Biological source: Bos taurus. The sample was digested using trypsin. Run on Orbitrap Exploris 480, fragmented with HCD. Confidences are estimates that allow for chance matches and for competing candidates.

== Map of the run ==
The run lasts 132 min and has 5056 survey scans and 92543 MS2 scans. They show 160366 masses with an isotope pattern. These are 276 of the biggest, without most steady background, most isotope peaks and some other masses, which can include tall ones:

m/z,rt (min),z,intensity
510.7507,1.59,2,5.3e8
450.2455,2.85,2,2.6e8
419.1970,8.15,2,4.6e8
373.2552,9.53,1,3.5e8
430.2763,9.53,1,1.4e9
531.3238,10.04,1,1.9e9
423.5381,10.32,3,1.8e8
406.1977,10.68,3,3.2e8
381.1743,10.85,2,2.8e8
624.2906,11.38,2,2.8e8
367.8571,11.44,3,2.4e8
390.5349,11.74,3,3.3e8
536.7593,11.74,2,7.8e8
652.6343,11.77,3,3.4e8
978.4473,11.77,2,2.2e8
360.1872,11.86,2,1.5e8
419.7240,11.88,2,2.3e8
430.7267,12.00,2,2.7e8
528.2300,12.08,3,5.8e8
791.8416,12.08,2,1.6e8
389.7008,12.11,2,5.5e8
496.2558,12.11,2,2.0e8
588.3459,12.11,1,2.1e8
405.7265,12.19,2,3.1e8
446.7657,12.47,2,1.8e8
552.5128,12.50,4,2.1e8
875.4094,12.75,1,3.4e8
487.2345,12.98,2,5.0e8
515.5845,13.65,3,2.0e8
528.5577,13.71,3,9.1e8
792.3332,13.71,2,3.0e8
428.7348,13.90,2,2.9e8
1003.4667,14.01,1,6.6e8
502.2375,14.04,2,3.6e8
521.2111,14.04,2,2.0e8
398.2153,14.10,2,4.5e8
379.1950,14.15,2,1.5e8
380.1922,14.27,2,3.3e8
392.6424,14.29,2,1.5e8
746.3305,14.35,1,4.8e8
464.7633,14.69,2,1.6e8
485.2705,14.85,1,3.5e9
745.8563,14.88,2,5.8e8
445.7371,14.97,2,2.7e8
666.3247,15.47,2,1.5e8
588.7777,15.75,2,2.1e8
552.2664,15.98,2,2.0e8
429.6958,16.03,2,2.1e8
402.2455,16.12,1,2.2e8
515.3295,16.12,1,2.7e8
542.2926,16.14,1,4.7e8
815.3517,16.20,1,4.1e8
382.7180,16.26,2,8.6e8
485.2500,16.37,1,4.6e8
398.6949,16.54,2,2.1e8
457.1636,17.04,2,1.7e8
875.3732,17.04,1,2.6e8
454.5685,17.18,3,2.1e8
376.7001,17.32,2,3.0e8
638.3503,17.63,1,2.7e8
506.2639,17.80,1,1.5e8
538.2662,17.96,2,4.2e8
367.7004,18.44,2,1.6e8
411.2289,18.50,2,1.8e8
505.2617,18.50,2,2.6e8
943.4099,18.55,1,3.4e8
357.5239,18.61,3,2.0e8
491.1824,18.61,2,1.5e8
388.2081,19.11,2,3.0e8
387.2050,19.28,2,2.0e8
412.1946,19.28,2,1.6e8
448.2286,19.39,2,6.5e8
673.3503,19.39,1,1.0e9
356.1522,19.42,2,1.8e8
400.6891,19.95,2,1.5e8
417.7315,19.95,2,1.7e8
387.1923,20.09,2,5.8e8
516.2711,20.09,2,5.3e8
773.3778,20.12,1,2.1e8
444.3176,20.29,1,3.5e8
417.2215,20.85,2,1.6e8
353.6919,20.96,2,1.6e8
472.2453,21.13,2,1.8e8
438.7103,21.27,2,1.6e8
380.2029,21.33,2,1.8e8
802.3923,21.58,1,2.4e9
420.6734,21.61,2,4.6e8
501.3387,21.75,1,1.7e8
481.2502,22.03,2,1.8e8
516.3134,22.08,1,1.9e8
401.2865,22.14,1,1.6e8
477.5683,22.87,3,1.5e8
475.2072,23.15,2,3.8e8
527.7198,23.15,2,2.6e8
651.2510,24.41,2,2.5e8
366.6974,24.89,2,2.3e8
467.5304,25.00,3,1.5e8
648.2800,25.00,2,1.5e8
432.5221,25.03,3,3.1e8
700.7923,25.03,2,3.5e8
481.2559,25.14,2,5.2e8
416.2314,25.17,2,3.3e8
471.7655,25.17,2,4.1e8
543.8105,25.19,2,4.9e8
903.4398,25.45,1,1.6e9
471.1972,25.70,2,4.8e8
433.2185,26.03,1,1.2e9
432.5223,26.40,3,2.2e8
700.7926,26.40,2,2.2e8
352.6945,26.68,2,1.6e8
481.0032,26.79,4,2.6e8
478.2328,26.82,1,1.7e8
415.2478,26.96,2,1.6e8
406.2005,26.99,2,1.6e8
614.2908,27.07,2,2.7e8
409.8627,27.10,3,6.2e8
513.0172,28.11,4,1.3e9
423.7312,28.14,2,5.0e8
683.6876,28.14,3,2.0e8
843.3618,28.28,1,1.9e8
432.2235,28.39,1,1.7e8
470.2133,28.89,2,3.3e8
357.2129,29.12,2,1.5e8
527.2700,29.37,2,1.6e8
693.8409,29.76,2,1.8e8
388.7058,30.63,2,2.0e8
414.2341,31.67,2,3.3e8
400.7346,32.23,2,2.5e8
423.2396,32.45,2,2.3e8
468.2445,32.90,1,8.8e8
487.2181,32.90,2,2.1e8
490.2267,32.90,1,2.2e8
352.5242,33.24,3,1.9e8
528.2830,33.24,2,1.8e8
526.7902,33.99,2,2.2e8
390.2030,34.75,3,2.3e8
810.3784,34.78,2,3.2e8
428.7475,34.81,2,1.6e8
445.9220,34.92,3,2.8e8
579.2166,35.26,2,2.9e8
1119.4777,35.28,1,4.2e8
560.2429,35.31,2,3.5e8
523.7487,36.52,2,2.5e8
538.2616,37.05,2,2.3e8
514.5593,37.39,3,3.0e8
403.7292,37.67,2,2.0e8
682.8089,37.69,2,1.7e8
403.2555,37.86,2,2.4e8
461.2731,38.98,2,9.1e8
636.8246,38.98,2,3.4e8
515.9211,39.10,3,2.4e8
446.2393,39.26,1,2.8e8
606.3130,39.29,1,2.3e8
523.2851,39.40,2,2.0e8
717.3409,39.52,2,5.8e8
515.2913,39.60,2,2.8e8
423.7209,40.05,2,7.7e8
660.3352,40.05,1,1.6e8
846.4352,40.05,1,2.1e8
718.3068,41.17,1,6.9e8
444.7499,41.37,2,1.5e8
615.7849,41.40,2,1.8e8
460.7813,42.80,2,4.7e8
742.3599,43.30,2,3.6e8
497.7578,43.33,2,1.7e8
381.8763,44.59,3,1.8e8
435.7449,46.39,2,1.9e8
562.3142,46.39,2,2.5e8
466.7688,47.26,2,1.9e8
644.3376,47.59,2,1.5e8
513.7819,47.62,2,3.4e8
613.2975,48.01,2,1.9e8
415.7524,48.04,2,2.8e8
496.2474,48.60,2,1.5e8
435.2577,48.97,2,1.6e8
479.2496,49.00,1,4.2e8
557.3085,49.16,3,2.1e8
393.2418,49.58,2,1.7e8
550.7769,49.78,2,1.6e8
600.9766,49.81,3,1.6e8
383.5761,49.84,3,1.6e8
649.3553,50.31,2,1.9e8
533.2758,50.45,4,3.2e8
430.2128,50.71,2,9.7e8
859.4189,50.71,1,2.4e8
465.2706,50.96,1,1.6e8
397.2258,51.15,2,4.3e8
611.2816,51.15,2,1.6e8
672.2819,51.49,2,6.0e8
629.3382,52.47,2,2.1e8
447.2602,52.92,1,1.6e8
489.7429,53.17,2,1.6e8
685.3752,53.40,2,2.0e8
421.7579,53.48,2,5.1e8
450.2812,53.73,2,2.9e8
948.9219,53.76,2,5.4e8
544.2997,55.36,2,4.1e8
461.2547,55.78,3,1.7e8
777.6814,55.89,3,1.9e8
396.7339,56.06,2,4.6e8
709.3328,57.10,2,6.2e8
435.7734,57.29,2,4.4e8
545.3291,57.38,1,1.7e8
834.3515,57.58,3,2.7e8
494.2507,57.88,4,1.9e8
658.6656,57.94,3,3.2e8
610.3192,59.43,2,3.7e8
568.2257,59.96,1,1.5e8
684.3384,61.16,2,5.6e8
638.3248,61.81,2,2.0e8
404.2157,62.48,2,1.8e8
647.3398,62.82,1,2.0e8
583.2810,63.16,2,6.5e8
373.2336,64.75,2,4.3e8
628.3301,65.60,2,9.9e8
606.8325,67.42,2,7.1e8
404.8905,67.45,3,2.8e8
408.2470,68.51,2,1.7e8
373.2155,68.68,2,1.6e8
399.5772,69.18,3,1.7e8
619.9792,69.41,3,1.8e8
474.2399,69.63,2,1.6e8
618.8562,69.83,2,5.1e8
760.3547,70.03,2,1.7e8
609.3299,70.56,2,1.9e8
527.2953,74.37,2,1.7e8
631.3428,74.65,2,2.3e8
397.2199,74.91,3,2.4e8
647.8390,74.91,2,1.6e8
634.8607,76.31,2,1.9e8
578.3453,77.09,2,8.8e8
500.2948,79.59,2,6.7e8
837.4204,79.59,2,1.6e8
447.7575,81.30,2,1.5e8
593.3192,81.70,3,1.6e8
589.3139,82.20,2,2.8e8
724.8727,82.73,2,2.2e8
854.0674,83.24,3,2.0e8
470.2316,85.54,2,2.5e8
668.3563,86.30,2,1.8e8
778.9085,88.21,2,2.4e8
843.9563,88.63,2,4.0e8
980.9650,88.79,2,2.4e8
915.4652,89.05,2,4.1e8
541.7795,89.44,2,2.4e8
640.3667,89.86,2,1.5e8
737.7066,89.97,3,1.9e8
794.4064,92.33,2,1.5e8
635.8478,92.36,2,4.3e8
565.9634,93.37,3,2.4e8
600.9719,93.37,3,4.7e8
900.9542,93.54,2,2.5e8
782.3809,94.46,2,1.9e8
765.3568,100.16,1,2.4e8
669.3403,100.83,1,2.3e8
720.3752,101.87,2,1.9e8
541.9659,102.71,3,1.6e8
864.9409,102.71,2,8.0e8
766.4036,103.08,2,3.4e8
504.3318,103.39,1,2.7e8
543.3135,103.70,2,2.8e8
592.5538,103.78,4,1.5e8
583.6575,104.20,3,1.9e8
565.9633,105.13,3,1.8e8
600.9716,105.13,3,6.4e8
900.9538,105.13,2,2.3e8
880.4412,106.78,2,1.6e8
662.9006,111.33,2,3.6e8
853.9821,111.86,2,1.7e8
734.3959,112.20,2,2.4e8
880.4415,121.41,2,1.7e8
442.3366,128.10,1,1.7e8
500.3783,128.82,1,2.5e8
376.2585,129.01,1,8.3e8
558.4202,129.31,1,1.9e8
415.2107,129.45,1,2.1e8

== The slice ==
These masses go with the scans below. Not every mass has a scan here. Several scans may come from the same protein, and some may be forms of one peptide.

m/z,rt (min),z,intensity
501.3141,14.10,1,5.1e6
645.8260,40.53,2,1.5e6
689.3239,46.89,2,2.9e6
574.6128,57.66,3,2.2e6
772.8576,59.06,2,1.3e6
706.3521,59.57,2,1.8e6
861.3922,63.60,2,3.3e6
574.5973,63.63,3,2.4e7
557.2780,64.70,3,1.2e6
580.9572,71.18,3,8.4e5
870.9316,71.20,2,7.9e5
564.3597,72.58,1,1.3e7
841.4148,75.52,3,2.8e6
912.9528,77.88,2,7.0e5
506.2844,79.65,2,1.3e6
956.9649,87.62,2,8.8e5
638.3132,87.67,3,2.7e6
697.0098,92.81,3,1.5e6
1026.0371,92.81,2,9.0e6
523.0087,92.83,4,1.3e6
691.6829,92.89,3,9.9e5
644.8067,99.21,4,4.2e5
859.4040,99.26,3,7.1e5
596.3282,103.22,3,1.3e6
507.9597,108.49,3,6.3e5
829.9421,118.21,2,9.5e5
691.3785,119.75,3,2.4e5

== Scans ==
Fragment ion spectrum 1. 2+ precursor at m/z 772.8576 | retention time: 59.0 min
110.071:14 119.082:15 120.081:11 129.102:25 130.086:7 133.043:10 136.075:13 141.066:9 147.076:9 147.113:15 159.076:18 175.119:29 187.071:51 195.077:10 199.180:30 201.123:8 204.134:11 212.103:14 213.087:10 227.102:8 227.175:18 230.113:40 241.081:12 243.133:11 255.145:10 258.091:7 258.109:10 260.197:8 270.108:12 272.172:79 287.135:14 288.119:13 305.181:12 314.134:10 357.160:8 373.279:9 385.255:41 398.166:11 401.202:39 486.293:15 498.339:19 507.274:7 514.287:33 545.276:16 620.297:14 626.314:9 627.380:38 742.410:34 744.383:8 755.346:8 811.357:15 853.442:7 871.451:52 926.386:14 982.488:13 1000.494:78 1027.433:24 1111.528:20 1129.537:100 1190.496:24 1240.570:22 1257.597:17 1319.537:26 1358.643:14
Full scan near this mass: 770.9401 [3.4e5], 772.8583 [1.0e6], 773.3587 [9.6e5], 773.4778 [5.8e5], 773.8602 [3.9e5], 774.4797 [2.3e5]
Potential peptides: {"GETQEEEDEILPR": "firm"}
From: Chloride channel protein (CLCN6, E1BK15)
Explained peaks:
y1	175.119
y2	272.172
y3	385.255
y4	498.339
y5	627.380
y6	742.410
y7	871.451
y8	1000.494
y9	1129.537
y10	1257.597
y11	1358.643
b2	187.071
b3	288.119
y2-NH3	255.145
y7-H2O	853.442
y8-H2O	982.488
y9-H2O	1111.528
y10-NH3	1240.570
y10-H2O++	620.297
b3-H2O	270.108
b4-H2O	398.166
a2	159.076
internal IL-CO	199.180
internal TQ-H2O	212.103
internal IL	227.175
internal TQ	230.113
internal EI	243.133
internal QE	258.109

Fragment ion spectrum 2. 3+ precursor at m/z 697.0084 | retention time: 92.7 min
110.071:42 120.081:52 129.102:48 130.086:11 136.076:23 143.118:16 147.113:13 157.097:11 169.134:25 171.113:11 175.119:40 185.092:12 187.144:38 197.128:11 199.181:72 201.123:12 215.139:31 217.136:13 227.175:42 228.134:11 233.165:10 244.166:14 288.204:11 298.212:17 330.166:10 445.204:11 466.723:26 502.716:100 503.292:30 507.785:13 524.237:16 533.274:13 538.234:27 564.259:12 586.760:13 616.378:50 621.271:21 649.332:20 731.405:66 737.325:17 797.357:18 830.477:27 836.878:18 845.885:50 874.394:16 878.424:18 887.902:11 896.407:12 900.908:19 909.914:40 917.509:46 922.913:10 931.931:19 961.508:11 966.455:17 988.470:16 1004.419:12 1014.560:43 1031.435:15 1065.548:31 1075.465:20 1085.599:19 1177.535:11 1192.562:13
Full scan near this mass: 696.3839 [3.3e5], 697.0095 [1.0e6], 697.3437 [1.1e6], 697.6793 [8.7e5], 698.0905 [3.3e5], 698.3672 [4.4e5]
Potential peptides: {"ILATPPEEDAPSVDITNIR with a calcium ion in place of two protons (+37.947 Da) (unlocalised)": "good"}
From: Transketolase (TKT, Q6B855)
Explained peaks:
y1	175.119
y2	288.204
y4	503.292
y5	616.378
y6	731.405
y7	830.477
y8	917.509
y9	1014.560
y9++	507.785
y10	1085.599
y14++	797.357
y15++	845.885
y16++	896.407
y17++	931.931
y18++	988.470
b2	227.175
b3	298.212
b9	1004.419
b10	1075.465
y15-H2O++	836.878
y16-NH3++	887.902
y17-H2O++	922.913
a2	199.181
internal PS-CO	157.097
internal PS	185.092
internal IT-CO	187.144
internal IT-H2O	197.128
internal IT	215.139
internal NI	228.134
internal DIT	330.166

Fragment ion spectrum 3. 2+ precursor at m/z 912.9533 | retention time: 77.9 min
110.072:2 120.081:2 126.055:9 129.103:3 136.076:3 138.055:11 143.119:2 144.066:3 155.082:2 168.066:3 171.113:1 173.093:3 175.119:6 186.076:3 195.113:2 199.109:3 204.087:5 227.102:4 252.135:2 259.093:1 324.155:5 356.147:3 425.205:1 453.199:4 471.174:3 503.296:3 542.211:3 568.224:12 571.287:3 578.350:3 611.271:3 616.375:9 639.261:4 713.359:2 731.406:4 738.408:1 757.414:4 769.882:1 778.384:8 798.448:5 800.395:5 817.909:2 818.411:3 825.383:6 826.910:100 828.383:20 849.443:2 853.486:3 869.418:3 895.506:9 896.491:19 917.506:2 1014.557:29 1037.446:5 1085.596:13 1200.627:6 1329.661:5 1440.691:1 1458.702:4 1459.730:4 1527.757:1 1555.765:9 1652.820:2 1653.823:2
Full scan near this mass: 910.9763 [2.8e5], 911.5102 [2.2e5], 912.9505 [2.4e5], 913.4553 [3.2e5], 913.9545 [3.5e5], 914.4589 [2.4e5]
Compared with scan 2, this peptide measures about 264.11 Da lighter. Shared peaks include that scan's y1, y4, y5, y6, y8, y9 and y10.
Potential peptides: {"ATPPEEDAPSVDITNIR": "firm"}
From: Transketolase (TKT, Q6B855)
Explained peaks:
y1	175.119
y4	503.296
y5	616.375
y6	731.406
y8	917.506
y9	1014.557
y10	1085.596
y11	1200.627
y12	1329.661
y13	1458.702
y14	1555.765
y14++	778.384
y15	1652.820
y15++	826.910
b2	173.093
y13-H2O	1440.691
y15-H2O++	817.909
b2-H2O	155.082
b3-H2O	252.135
internal TP-CO	171.113
internal PP	195.113
internal TP	199.109
internal PE	227.102
internal EE	259.093
internal PPE	324.155
internal PEE	356.147
internal TPPE	425.205
internal PPEE	453.199
internal PEED	471.174
internal PEEDA	542.211
internal PPEED	568.224
internal PPEEDA	639.261
y15-H2O++ 13C	818.411
y15 13C	1653.823

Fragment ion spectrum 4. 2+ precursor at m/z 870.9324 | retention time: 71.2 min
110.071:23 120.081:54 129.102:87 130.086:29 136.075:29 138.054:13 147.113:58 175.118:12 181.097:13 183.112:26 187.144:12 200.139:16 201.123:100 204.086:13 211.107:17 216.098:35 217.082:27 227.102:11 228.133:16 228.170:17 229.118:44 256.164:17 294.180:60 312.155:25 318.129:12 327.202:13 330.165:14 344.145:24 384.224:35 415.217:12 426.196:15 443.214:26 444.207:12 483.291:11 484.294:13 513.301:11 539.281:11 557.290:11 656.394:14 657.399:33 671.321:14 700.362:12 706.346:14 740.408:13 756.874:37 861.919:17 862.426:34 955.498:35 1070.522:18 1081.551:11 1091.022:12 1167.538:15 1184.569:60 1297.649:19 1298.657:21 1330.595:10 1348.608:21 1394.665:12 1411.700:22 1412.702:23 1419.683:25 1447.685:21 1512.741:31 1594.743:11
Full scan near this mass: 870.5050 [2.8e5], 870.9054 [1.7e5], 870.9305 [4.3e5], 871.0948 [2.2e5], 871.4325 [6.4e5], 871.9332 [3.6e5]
Potential peptides: {"EVTNLNDYRENVFK": "firm"}
From: Acidic leucine-rich nuclear phosphoprotein 32 family member A (ANP32A, P51122)
Explained peaks:
y1	147.113
y2	294.180
y7	955.498
y8	1070.522
y9	1184.569
y10	1297.649
y11	1411.700
y11++	706.346
y12	1512.741
y12++	756.874
b2	229.118
b3	330.165
b4	444.207
b5	557.290
b11	1348.608
b12	1447.685
b13	1594.743
y1-H2O	129.102
y1-NH3	130.086
y9-NH3	1167.538
y11-NH3	1394.665
b2-H2O	211.107
b3-H2O	312.155
b4-H2O	426.196
b5-H2O	539.281
b11-H2O	1330.595
a2	201.123
a12	1419.683
prec-H2O++	861.919
internal NL-CO	200.139
internal TN	216.098
internal NL	228.133
Imm-F	120.081
Imm-Y	136.075
prec-H2O++ 13C	862.426
y10 13C	1298.657
y11 13C	1412.702

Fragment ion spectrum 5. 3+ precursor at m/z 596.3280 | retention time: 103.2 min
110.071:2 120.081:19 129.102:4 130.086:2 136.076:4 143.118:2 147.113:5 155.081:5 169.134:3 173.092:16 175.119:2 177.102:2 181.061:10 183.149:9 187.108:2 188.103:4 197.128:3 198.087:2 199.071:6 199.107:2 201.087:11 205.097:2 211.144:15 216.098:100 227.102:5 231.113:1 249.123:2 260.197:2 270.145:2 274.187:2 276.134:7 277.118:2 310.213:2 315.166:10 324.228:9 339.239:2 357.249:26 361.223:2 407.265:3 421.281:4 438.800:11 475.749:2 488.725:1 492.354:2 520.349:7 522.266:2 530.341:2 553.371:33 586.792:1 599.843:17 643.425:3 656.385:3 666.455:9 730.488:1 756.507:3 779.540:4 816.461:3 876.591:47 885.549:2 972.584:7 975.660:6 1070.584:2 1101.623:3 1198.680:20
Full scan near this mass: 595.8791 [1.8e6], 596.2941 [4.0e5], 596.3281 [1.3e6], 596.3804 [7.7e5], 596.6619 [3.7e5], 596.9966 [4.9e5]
Potential peptides: {"AEAGFLPESELLNLRK": "firm"}
From: Transketolase (TKT, Q6B855)
Explained peaks:
y1	147.113
y4	530.341
y5	643.425
y6	756.507
y7	885.549
y8	972.584
y9	1101.623
y10	1198.680
y10++	599.843
y11++	656.385
b2	201.087
y1-H2O	129.102
y1-NH3	130.086
a2	173.092
internal AGF	276.134
Imm-F	120.081

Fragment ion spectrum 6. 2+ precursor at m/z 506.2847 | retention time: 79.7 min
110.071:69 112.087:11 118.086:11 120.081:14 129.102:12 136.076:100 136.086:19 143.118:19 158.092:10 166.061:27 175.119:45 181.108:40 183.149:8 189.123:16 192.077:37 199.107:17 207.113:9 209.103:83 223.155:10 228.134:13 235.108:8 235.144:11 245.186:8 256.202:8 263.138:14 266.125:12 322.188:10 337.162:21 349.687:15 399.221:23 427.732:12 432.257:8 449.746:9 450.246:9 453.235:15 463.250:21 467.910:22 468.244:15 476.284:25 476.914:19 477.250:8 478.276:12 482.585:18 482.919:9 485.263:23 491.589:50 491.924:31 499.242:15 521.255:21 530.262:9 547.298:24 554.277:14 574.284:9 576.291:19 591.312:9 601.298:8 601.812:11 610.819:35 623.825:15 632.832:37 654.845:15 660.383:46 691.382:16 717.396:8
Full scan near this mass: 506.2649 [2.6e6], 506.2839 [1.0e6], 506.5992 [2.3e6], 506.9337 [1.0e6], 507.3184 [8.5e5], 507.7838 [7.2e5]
Potential peptides: {"GHAAPILYAV": "fair"}
From: Transketolase (TKT, Q6B855), if the peptide is right
Explained peaks:
y1	118.086
y2	189.123
b3	266.125
b4	337.162
b6	547.298
b7	660.383
Imm-H	110.071
Imm-Y	136.076

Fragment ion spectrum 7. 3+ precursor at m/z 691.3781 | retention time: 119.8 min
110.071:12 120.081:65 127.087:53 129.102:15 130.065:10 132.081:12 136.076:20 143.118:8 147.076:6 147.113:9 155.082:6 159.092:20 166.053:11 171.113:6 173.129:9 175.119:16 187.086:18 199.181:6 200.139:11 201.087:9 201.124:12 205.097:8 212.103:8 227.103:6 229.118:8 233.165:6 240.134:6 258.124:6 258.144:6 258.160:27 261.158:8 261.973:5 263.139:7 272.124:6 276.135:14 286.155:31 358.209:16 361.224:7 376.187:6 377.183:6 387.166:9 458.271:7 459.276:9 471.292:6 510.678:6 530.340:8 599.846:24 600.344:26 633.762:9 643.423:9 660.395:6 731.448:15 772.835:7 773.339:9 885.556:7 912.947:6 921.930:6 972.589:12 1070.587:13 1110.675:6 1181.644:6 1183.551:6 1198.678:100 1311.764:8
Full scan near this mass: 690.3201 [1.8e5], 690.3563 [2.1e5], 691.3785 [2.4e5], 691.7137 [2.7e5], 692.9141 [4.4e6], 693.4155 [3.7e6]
Compared with scan 5, the neutral mass is about 285.15 Da heavier. Shared peaks include scan 5's y1, y4, y5, y7, y8, y10 and y10++.
Potential peptides: {"VWAEAGFLPESELLNLRK": "good"}
From: Transketolase (TKT, Q6B855)
Explained peaks:
y1	147.113
y4	530.340
y5	643.423
y7	885.556
y8	972.589
y10	1198.678
y10++	599.846
y11	1311.764
b2	286.155
y1-H2O	129.102
y3-NH3++	200.139
y10-NH3	1181.644
a2	258.160
internal AE	201.087
internal GF	205.097
internal PE	227.103
internal FL-CO	233.165
internal WA	258.124
internal FL	261.158
internal AEA	272.124
internal AGF	276.135
internal WAE	387.166
Imm-F	120.081
Imm-W	159.092
y10++ 13C	600.344

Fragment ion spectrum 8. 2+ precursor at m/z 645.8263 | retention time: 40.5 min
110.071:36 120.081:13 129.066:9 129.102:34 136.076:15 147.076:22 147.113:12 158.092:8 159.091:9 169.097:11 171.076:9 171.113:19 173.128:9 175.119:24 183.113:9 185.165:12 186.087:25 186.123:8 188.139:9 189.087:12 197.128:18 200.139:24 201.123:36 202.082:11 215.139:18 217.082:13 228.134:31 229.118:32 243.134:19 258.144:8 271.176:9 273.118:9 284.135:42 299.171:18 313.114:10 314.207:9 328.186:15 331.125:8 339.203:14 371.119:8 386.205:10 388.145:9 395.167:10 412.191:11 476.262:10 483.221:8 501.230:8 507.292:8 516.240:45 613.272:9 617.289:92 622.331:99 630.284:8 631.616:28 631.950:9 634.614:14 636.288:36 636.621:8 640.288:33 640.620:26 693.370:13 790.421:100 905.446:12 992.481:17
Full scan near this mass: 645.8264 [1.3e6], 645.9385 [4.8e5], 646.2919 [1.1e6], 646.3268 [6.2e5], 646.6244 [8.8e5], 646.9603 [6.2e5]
Potential peptides: {"LGQSDPAPLQHQ": "firm"}
From: Transketolase (TKT, Q6B855)
Explained peaks:
y1	147.076
y2	284.135
y3	412.191
y5	622.331
y6	693.370
y7	790.421
y8	905.446
y9	992.481
b2	171.113
b3	299.171
b4	386.205
b5	501.230
y1-H2O	129.066
y3-NH3	395.167
b5-H2O	483.221
a3	271.176
internal GQS	273.118
internal QSD-H2O	313.114
internal QSD	331.125
internal PLQ	339.203
internal GQSD	388.145
internal PLQH	476.262
internal PAPLQ	507.292
Imm-H	110.071

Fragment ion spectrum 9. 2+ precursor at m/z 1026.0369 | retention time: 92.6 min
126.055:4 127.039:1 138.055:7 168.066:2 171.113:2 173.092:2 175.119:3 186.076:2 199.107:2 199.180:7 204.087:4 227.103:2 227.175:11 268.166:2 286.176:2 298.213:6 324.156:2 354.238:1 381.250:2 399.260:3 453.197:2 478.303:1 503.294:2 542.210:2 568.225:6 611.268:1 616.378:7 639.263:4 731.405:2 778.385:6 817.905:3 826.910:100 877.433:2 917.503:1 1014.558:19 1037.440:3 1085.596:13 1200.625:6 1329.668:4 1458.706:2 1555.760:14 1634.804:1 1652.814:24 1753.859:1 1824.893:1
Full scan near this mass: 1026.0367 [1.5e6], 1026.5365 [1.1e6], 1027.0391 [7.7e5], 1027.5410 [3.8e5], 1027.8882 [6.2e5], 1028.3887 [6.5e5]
Relative to scan 2, this peptide measures about 37.94 Da lighter. The peaks in common include that scan's b3, y1, y4, y5, y6, y8, y9 and y10. Shifted by that mass, divided by the ion's charge: scan 2's y14++ to 778.385, y15++ to 826.910, y16++ to 877.433.
Potential peptides: {"ILATPPEEDAPSVDITNIR": "firm"}
From: Transketolase (TKT, Q6B855)
Explained peaks:
y1	175.119
y4	503.294
y5	616.378
y6	731.405
y8	917.503
y9	1014.558
y10	1085.596
y11	1200.625
y12	1329.668
y13	1458.706
y14	1555.760
y14++	778.385
y15	1652.814
y15++	826.910
y16	1753.859
y16++	877.433
y17	1824.893
b2	227.175
b3	298.213
b4	399.260
y15-H2O	1634.804
y15-H2O++	817.905
b4-H2O	381.250
b5-H2O	478.303
a2	199.180
internal TP-CO	171.113
internal AT	173.092
internal TP	199.107
internal PE	227.103
internal LAT-H2O	268.166
internal LAT	286.176
internal PPE	324.156
internal PPEE	453.197
internal PEEDA	542.210
internal PPEED	568.225
internal PPEEDA	639.263

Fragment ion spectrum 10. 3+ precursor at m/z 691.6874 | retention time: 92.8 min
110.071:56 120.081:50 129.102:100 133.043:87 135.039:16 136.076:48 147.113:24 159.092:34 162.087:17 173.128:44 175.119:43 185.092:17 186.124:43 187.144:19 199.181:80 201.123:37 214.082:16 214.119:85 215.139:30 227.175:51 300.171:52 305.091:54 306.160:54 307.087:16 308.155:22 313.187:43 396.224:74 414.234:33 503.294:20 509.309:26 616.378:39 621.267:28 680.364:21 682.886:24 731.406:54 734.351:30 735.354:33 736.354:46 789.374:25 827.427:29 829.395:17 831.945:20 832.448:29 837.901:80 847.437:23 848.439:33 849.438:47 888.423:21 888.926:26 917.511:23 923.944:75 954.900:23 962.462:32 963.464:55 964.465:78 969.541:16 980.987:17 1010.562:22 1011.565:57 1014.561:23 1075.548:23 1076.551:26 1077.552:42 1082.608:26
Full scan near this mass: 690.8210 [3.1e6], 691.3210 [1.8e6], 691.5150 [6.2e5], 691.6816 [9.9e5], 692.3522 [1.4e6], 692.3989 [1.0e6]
Against scan 9, the neutral mass is about 21.98 Da heavier. Recurring here: scan 9's b2, y1, y4, y5, y6, y8 and y9. Moved by the same mass, divided by the ion's charge: scan 9's y14++ to 789.374, y15++ to 837.901, y16++ to 888.423.
Potential peptides: {"ILATPPEEDAPSVDITNIR plus a sodium ion in place of a proton (+21.982 Da), site not determined": "good"}
From: Transketolase (TKT, Q6B855)
Explained peaks:
y1	175.119
y4	503.294
y5	616.378
y6	731.406
y8	917.511
y9	1014.561
y14++	789.374
y15++	837.901
y16++	888.423
y17++	923.944
b2	227.175
y15-NH3++	829.395
a2	199.181
y16++ 13C	888.926

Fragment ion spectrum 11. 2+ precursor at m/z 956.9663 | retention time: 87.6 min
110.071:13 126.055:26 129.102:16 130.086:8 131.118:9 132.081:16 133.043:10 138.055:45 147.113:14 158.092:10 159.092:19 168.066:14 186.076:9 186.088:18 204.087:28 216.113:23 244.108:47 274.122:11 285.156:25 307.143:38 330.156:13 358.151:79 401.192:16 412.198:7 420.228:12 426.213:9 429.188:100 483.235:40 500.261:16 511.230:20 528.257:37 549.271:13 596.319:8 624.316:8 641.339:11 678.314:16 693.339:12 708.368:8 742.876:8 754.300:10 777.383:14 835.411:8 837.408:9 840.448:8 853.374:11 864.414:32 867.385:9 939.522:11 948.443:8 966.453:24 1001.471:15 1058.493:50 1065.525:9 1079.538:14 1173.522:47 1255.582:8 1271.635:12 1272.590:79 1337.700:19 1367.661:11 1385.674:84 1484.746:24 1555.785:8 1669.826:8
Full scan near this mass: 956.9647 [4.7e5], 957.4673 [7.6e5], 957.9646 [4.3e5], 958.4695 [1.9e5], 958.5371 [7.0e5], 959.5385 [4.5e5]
Potential peptides: {"GWNAVIVDGHSVEELC(cam)K": "firm"}
From: Transketolase (TKT, Q6B855)
Explained peaks:
y1	147.113
y2	307.143
y3	420.228
y4	549.271
y5	678.314
y6	777.383
y7	864.414
y8	1001.471
y9	1058.493
y10	1173.522
y11	1272.590
y12	1385.674
y12++	693.339
y13	1484.746
y13++	742.876
y14	1555.785
y15	1669.826
y15++	835.411
b2	244.108
b3	358.151
b4	429.188
b5	528.257
b6	641.339
y1-H2O	129.102
y1-NH3	130.086
y12-H2O	1367.661
b5-NH3	511.230
b6-NH3	624.316
a2	216.113
a3	330.156
a4	401.192
a5	500.261
internal NA-CO	158.092
internal NA	186.088
internal LC(cam)	274.122
internal NAV	285.156
Imm-H	110.071
Imm-C(cam)	133.043
Imm-W	159.092

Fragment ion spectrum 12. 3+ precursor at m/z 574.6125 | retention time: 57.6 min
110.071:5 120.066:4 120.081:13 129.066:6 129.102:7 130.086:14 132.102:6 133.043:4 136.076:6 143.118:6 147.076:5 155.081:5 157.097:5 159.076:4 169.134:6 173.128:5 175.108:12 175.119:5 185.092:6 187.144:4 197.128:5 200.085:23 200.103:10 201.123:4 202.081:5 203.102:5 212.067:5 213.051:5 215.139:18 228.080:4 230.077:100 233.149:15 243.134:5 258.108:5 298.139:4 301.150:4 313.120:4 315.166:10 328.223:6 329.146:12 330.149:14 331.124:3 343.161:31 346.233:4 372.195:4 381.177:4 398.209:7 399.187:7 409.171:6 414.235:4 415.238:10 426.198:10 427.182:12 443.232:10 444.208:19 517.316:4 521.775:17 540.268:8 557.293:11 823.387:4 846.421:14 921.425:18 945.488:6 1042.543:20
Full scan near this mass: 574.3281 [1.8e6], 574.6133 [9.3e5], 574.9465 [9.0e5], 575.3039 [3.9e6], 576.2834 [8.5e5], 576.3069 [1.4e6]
Potential peptides: {"TTSDAGFPVGSHVQYR": "good"}
From: Seizure 6-like protein 2 (SEZ6L2, Q29RN8)
Explained peaks:
y1	175.119
y7	846.421
y8	945.488
y9	1042.543
y9++	521.775
b2	203.102
b2-H2O	185.092
a2	175.108
Imm-H	110.071
Imm-F	120.081
Imm-Y	136.076

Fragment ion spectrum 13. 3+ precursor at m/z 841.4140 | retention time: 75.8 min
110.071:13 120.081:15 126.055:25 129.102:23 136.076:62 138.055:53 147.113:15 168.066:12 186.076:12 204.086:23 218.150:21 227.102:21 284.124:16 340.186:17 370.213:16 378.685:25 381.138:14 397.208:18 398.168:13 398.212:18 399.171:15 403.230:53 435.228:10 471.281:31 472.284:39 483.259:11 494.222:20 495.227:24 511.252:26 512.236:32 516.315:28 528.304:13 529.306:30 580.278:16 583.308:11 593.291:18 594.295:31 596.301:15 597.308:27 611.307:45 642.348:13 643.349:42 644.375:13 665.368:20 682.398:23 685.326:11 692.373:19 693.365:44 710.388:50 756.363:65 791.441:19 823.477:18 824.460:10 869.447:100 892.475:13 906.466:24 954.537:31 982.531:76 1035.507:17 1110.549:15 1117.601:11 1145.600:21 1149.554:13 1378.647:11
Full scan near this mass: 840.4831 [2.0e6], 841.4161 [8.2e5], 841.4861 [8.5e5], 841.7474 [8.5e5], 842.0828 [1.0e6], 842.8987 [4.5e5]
Potential peptides: {"TSRPENAIIYNNNEDFQIGQAK": "firm"}
From: a variant or close relative of Transketolase (TKT, Q6B855)
Explained peaks:
y1	147.113
y2	218.150
y4	403.230
y5	516.315
y6	644.375
y7	791.441
y8	906.466
y9	1035.507
y10	1149.554
b6	685.326
b7	756.363
b7++	378.685
b8	869.447
b8++	435.228
b9	982.531
b10	1145.600
y1-H2O	129.102
b9-NH3++	483.259
a9	954.537
a10	1117.601
Imm-F	120.081
Imm-Y	136.076

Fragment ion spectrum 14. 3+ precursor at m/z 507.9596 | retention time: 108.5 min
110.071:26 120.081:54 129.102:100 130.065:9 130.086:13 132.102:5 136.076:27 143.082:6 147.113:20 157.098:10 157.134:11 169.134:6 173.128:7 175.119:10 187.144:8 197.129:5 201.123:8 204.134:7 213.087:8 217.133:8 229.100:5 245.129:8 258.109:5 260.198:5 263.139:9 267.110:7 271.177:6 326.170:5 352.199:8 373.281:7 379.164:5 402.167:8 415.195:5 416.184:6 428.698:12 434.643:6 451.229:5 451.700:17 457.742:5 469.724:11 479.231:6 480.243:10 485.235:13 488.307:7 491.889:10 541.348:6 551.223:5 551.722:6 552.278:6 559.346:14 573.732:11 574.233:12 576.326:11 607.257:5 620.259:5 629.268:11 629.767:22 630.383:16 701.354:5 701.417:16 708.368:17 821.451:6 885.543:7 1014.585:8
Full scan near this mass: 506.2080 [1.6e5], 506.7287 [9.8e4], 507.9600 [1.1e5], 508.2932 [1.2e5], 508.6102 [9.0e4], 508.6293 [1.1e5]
Potential peptides: {"GVTLHEALAAADLLK": "firm"}
From: Transketolase (TKT, Q6B855)
Explained peaks:
y1	147.113
y2	260.198
y3	373.281
y3++	187.144
y4	488.307
y5	559.346
y6	630.383
y7	701.417
y9	885.543
y10	1014.585
y11++	576.326
b2	157.098
b7	708.368
b8	821.451
y1-NH3	130.086
a2	129.102
internal AAD	258.109
internal TLH	352.199
internal LHEA	451.229
Imm-H	110.071

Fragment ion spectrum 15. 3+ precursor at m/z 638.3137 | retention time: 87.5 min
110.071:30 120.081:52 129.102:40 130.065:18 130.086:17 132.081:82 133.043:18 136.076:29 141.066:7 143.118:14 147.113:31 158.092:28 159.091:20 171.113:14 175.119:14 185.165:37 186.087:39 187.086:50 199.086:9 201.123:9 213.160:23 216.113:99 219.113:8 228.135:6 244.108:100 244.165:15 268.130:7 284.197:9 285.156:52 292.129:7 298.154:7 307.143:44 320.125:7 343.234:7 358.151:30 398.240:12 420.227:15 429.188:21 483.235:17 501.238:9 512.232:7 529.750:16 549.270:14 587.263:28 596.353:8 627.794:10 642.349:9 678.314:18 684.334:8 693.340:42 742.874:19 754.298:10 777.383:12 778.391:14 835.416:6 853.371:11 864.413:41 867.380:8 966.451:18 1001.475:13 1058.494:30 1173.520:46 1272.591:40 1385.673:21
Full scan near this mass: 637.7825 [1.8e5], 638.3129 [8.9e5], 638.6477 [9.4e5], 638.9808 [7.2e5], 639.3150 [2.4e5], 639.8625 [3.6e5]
The same neutral mass as scan 11, at another charge and at about the same time. Recurring here: that scan's y8, y9, y10, y11, y12, y12++, y13++ and y15++.
Potential peptides: {"GWNAVIVDGHSVEELC(cam)K": "firm"}
From: Transketolase (TKT, Q6B855)
Explained peaks:
y1	147.113
y2	307.143
y3	420.227
y4	549.270
y5	678.314
y6	777.383
y7	864.413
y8	1001.475
y8++	501.238
y9	1058.494
y9++	529.750
y10	1173.520
y10++	587.263
y11	1272.591
y12	1385.673
y12++	693.340
y13++	742.874
y14++	778.391
y15++	835.416
b2	244.108
b3	358.151
b4	429.188
y1-H2O	129.102
y1-NH3	130.086
y11-H2O++	627.794
y12-H2O++	684.334
a2	216.113
internal AV-CO	143.118
internal NA-CO	158.092
internal AV	171.113
internal VI-CO	185.165
internal NA	186.087
internal VI	213.160
internal AVI	284.197
internal NAV	285.156
internal NAVI	398.240
Imm-H	110.071
Imm-C(cam)	133.043
Imm-W	159.091

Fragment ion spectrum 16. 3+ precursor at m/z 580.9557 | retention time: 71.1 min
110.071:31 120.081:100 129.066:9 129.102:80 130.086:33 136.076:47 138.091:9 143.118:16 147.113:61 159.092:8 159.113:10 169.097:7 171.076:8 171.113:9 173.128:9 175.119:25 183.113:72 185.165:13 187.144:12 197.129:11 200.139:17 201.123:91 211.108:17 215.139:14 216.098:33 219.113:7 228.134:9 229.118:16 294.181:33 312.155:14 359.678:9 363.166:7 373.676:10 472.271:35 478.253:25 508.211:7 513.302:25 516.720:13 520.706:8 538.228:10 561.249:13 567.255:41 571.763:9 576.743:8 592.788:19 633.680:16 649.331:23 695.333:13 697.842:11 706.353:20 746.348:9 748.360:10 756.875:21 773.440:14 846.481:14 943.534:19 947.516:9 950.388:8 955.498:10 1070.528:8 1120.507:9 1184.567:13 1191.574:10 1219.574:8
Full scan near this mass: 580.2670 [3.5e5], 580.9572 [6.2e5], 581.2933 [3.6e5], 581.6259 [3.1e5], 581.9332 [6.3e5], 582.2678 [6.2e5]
Same neutral mass as scan 4, in a different charge state and at about the same time. The peaks in common include scan 4's b2, y1, y2, y7, y8, y9, y11++ and y12++.
Potential peptides: {"EVTNLNDYRENVFK": "firm"}
From: Acidic leucine-rich nuclear phosphoprotein 32 family member A (ANP32A, P51122)
Explained peaks:
y1	147.113
y2	294.181
y3++	197.129
y7	955.498
y7++	478.253
y8	1070.528
y9	1184.567
y9++	592.788
y10++	649.331
y11++	706.353
y12++	756.875
b2	229.118
y1-H2O	129.102
y1-NH3	130.086
y11-NH3++	697.842
y12-NH3++	748.360
b2-H2O	211.108
b3-H2O	312.155
a2	201.123
internal NL-CO	200.139
internal TN	216.098
internal NL	228.134
Imm-F	120.081
Imm-Y	136.076

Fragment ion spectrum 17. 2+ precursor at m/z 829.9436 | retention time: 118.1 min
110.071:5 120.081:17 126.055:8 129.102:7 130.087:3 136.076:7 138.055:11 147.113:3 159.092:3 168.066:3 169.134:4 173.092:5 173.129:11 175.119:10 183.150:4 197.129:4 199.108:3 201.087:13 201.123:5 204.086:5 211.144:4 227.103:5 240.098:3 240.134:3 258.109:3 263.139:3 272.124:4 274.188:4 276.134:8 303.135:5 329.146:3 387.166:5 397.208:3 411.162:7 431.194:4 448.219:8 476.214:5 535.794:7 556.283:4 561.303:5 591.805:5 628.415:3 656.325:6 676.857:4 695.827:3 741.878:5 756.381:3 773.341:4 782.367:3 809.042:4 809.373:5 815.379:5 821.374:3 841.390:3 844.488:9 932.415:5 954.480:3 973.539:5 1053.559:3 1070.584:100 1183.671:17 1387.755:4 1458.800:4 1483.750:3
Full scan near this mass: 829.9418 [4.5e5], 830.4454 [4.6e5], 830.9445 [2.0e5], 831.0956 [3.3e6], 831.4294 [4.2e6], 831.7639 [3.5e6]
Against scan 5, this peptide measures about 128.09 Da lighter. Recurring here: scan 5's b2. Moved by the same mass, divided by the ion's charge: that scan's y6 to 628.415 (y5 here), y8 to 844.488 (y7 here), y9 to 973.539 (y8 here), y10 to 1070.584 (y9 here), y10++ to 535.794 (y9++ here).
Potential peptides: {"AEAGFLPESELLNLR": "firm"}
From: Transketolase (TKT, Q6B855)
Explained peaks:
y1	175.119
y5	628.415
y7	844.488
y8	973.539
y9	1070.584
y9++	535.794
y10	1183.671
y12	1387.755
y13	1458.800
b2	201.087
b3	272.124
b4	329.146
b5	476.214
y9-NH3	1053.559
a2	173.092
a5	448.219
internal LP-CO	183.150
internal PE-CO	199.108
internal LP	211.144
internal PE	227.103
internal EAG-H2O	240.098
internal EAG	258.109
internal AGF	276.134
Imm-F	120.081

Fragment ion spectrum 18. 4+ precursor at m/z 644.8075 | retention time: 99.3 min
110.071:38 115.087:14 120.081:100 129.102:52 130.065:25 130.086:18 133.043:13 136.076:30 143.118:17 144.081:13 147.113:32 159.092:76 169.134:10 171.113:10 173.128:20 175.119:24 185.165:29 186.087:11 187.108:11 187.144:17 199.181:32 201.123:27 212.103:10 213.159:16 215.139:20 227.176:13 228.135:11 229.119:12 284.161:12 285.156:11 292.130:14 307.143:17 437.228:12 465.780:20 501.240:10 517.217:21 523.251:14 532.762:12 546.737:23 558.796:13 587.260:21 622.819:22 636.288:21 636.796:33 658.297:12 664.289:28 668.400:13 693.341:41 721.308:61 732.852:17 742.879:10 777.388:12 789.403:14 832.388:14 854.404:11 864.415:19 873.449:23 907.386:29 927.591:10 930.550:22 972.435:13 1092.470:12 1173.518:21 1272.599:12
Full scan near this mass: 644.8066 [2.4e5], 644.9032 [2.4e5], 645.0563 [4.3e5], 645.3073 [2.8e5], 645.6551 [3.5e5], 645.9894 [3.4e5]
Against scan 15, the neutral mass is about 663.28 Da heavier. Shared peaks include scan 15's y6, y7, y8++, y10, y10++, y11, y12++ and y13++. Shifted by that mass: that scan's b2 to 907.386 (b7 here), b4 to 1092.470 (b9 here).
Potential peptides: {"RC(cam)EAFGWNAVIVDGHSVEELC(cam)K": "firm"}
From: Transketolase (TKT, Q6B855)
Explained peaks:
y1	147.113
y2	307.143
y6	777.388
y7	864.415
y8++	501.240
y10	1173.518
y10++	587.260
y11	1272.599
y11++	636.796
y12++	693.341
y13++	742.879
b4	517.217
b5	664.289
b6	721.308
b7	907.386
b9	1092.470
b9++	546.737
y1-H2O	129.102
y1-NH3	130.086
a5	636.288
internal AV-CO	143.118
internal AV	171.113
internal VI-CO	185.165
internal NA	186.087
internal SV	187.108
internal VE-CO	201.123
internal VI	213.159
internal VE	229.119
internal NAV	285.156
Imm-H	110.071
Imm-F	120.081
Imm-C(cam)	133.043
Imm-W	159.092

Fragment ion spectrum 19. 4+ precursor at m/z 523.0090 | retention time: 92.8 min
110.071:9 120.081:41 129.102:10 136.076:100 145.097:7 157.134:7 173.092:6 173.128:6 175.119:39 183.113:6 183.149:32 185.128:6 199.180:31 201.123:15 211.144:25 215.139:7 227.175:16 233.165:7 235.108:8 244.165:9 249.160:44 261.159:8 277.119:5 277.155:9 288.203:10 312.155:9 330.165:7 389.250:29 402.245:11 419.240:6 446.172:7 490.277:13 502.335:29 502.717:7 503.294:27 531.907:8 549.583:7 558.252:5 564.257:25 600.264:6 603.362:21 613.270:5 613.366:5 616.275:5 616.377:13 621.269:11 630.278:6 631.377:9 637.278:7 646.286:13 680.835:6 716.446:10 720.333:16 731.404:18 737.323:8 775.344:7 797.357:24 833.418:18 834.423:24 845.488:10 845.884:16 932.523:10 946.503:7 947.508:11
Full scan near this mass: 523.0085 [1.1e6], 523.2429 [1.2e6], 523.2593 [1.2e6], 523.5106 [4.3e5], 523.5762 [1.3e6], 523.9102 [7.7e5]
The same neutral mass as scan 2, in a different charge state and at about the same time. A modification may sit on another residue here, which would move the fragments between the two sites. The peaks in common include scan 2's b2, y1, y2, y4, y5, y6, y14++ and y15++.
Potential peptides: {"ILATPPEEDAPSVDITNIR plus a calcium ion in place of two protons (+37.947 Da), site not determined": "good"}
From: Transketolase (TKT, Q6B855)
Explained peaks:
y1	175.119
y2	288.203
y3	402.245
y4	503.294
y5	616.377
y6	731.404
y14++	797.357
y15++	845.884
b2	227.175
a2	199.180
internal DIT-H2O	312.155
internal DIT	330.165

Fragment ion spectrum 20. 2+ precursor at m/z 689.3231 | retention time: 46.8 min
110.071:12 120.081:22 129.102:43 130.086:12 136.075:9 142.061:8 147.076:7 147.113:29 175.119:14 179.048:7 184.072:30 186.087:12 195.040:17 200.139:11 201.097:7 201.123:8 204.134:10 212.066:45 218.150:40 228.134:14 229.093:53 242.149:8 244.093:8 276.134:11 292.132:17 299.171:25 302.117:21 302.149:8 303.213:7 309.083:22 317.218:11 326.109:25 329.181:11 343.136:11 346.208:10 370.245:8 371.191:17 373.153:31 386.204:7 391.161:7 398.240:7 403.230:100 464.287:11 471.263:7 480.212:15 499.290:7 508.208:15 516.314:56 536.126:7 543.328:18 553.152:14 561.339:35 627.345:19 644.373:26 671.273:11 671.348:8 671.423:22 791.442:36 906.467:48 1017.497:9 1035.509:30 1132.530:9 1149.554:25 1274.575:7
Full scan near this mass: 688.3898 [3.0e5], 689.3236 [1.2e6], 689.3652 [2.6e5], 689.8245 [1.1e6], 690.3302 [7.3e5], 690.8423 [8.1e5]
Compared with scan 13, the neutral mass is about 1144.59 Da lighter. Recurring here: that scan's y2, y4, y5, y6, y7, y8, y9 and y10.
Potential peptides: {"NNNEDFQIGQAK": "firm"}
From: a variant or close relative of Transketolase (TKT, Q6B855)
Explained peaks:
y1	147.113
y2	218.150
y3	346.208
y4	403.230
y5	516.314
y6	644.373
y7	791.442
y8	906.467
y9	1035.509
y10	1149.554
b2	229.093
b3	343.136
y1-H2O	129.102
y1-NH3	130.086
y2-H2O	200.139
y2-NH3	201.123
y3-NH3	329.181
y4-NH3	386.204
y5-NH3	499.290
y6-NH3	627.345
y9-H2O	1017.497
y10-NH3	1132.530
b2-NH3	212.066
b3-NH3	326.109
a2	201.097
internal GQ	186.087
internal QI	242.149
internal NE	244.093
internal FQ	276.134
internal QIG	299.171
internal DFQ	391.161
Imm-F	120.081

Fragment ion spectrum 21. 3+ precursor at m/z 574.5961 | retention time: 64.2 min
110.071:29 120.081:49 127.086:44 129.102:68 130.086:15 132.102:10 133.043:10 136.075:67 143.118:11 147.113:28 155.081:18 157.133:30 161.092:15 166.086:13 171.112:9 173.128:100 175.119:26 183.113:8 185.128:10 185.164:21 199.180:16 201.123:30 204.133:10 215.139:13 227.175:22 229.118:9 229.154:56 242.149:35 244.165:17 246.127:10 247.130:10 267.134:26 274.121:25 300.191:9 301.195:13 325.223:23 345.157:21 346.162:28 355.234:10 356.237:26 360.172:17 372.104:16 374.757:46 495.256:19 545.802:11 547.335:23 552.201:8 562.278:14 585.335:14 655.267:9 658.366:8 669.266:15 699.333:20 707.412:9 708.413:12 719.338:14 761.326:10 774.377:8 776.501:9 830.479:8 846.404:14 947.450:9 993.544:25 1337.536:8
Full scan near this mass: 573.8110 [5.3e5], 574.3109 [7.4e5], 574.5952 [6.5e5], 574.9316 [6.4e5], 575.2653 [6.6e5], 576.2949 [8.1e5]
Potential peptides: {"SIAIDDC(cam)TFHQC(cam)VR": "good"}
From: AP-2 complex subunit mu (AP2M1, Q3ZC13)
Explained peaks:
y1	175.119
y4	562.278
y5	699.333
y6	846.404
y7	947.450
y10	1337.536
y10++	669.266
y12++	761.326
b2	201.123
b2-H2O	183.113
a2	173.128
a3	244.165
Imm-H	110.071
Imm-F	120.081
Imm-C(cam)	133.043

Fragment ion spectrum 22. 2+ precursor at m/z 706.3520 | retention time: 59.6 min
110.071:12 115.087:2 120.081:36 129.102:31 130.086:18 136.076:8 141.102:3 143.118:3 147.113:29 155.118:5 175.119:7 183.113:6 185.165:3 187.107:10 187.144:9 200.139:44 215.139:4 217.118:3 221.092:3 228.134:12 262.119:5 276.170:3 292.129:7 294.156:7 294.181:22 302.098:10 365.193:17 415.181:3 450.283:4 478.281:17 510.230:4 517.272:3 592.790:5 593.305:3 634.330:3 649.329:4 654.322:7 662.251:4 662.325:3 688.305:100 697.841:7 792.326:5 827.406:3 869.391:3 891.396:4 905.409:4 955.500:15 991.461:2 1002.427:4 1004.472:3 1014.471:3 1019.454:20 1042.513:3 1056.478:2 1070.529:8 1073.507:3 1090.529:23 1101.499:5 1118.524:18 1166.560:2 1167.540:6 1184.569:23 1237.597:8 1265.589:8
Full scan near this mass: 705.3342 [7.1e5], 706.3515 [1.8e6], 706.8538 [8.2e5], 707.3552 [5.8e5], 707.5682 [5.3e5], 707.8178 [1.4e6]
Against scan 16, the neutral mass is about 329.16 Da lighter. The peaks in common include scan 16's y1, y2, y7, y8, y9, y9++ and y10++.
Potential peptides: {"NLNDYRENVFK": "firm"}
From: Acidic leucine-rich nuclear phosphoprotein 32 family member A (ANP32A, P51122)
Explained peaks:
y1	147.113
y2	294.181
y7	955.500
y8	1070.529
y9	1184.569
y9++	592.790
y10++	649.329
b2	228.134
b7	905.409
b8	1019.454
b8++	510.230
b9	1118.524
b10	1265.589
y1-H2O	129.102
y1-NH3	130.086
y2-H2O	276.170
y9-H2O	1166.560
y9-NH3	1167.540
b8-NH3	1002.427
b9-NH3	1101.499
a2	200.139
a8	991.461
a9	1090.529
a10	1237.597
prec-NH3++	697.841
Imm-F	120.081
Imm-Y	136.076

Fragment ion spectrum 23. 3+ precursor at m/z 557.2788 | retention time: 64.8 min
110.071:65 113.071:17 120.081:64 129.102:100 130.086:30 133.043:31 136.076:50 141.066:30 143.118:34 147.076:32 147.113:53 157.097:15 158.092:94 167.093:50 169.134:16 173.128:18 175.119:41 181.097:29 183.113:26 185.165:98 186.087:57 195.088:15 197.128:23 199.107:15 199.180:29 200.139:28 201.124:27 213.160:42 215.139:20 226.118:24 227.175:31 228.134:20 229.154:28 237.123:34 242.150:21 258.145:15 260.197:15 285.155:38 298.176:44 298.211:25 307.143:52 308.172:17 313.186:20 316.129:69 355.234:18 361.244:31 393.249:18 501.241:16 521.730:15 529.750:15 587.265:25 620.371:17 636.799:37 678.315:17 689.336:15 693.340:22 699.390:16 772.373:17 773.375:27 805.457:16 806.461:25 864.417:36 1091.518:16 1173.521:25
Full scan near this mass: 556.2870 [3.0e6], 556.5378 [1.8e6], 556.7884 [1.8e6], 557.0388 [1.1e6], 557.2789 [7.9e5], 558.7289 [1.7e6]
Relative to scan 11, the neutral mass is about 243.10 Da lighter. The peaks in common include that scan's y1, y2, y5, y7, y10 and y12++. Moved by the same mass: scan 11's b4 to 186.087 (b2 here), b5 to 285.155 (b3 here).
Potential peptides: {"NAVIVDGHSVEELC(cam)K": "firm"}
From: Transketolase (TKT, Q6B855)
Explained peaks:
y1	147.113
y2	307.143
y5	678.315
y7	864.417
y8++	501.241
y9++	529.750
y10	1173.521
y10++	587.265
y11++	636.799
y12++	693.340
b2	186.087
b3	285.155
y1-H2O	129.102
y1-NH3	130.086
a2	158.092
Imm-H	110.071
Imm-C(cam)	133.043

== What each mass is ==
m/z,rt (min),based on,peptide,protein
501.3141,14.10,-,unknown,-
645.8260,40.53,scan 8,LGQSDPAPLQHQ,TKT
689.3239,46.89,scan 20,NNNEDFQIGQAK,a variant or close relative of TKT
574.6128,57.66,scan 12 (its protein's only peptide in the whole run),TTSDAGFPVGSHVQYR,SEZ6L2 (rests on one peptide)
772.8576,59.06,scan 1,GETQEEEDEILPR,CLCN6
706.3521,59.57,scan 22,NLNDYRENVFK,ANP32A
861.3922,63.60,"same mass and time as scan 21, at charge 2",SIAIDDC(cam)TFHQC(cam)VR,AP2M1
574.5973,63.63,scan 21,SIAIDDC(cam)TFHQC(cam)VR,AP2M1
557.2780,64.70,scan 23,NAVIVDGHSVEELC(cam)K,TKT
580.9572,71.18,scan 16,EVTNLNDYRENVFK,ANP32A
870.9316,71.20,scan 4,EVTNLNDYRENVFK,ANP32A
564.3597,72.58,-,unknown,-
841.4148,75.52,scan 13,TSRPENAIIYNNNEDFQIGQAK,a variant or close relative of TKT
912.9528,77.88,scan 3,ATPPEEDAPSVDITNIR,TKT
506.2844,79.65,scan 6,GHAAPILYAV (uncertain),"TKT, if the peptide is right"
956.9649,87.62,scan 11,GWNAVIVDGHSVEELC(cam)K,TKT
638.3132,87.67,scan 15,GWNAVIVDGHSVEELC(cam)K,TKT
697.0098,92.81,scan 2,"ILATPPEEDAPSVDITNIR and a calcium ion in place of two protons (+37.947 Da), position not fixed by the fragments",TKT
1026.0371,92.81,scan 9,ILATPPEEDAPSVDITNIR,TKT
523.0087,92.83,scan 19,ILATPPEEDAPSVDITNIR with a calcium ion in place of two protons (+37.947 Da) (unlocalised),TKT
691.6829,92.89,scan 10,"ILATPPEEDAPSVDITNIR plus a sodium ion in place of a proton (+21.982 Da), site not determined",TKT
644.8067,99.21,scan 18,RC(cam)EAFGWNAVIVDGHSVEELC(cam)K,TKT
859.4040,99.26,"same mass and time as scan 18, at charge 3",RC(cam)EAFGWNAVIVDGHSVEELC(cam)K,TKT
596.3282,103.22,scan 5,AEAGFLPESELLNLRK,TKT
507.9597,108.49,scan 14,GVTLHEALAAADLLK,TKT
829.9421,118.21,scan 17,AEAGFLPESELLNLR,TKT
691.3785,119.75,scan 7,VWAEAGFLPESELLNLRK,TKT

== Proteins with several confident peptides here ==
- Scans 2, 3, 5, 7, 8, 9, 10, 11, 13, 14, 15, 17, 18, 19, 20 and 23: 12 peptides of Transketolase (TKT, Q6B855) or of its close relatives. Scan 6 may belong here too.
- Scans 4, 16 and 22: 2 peptides of Acidic leucine-rich nuclear phosphoprotein 32 family member A (ANP32A, P51122). These scans cover residues 124-137 of its 249 residues.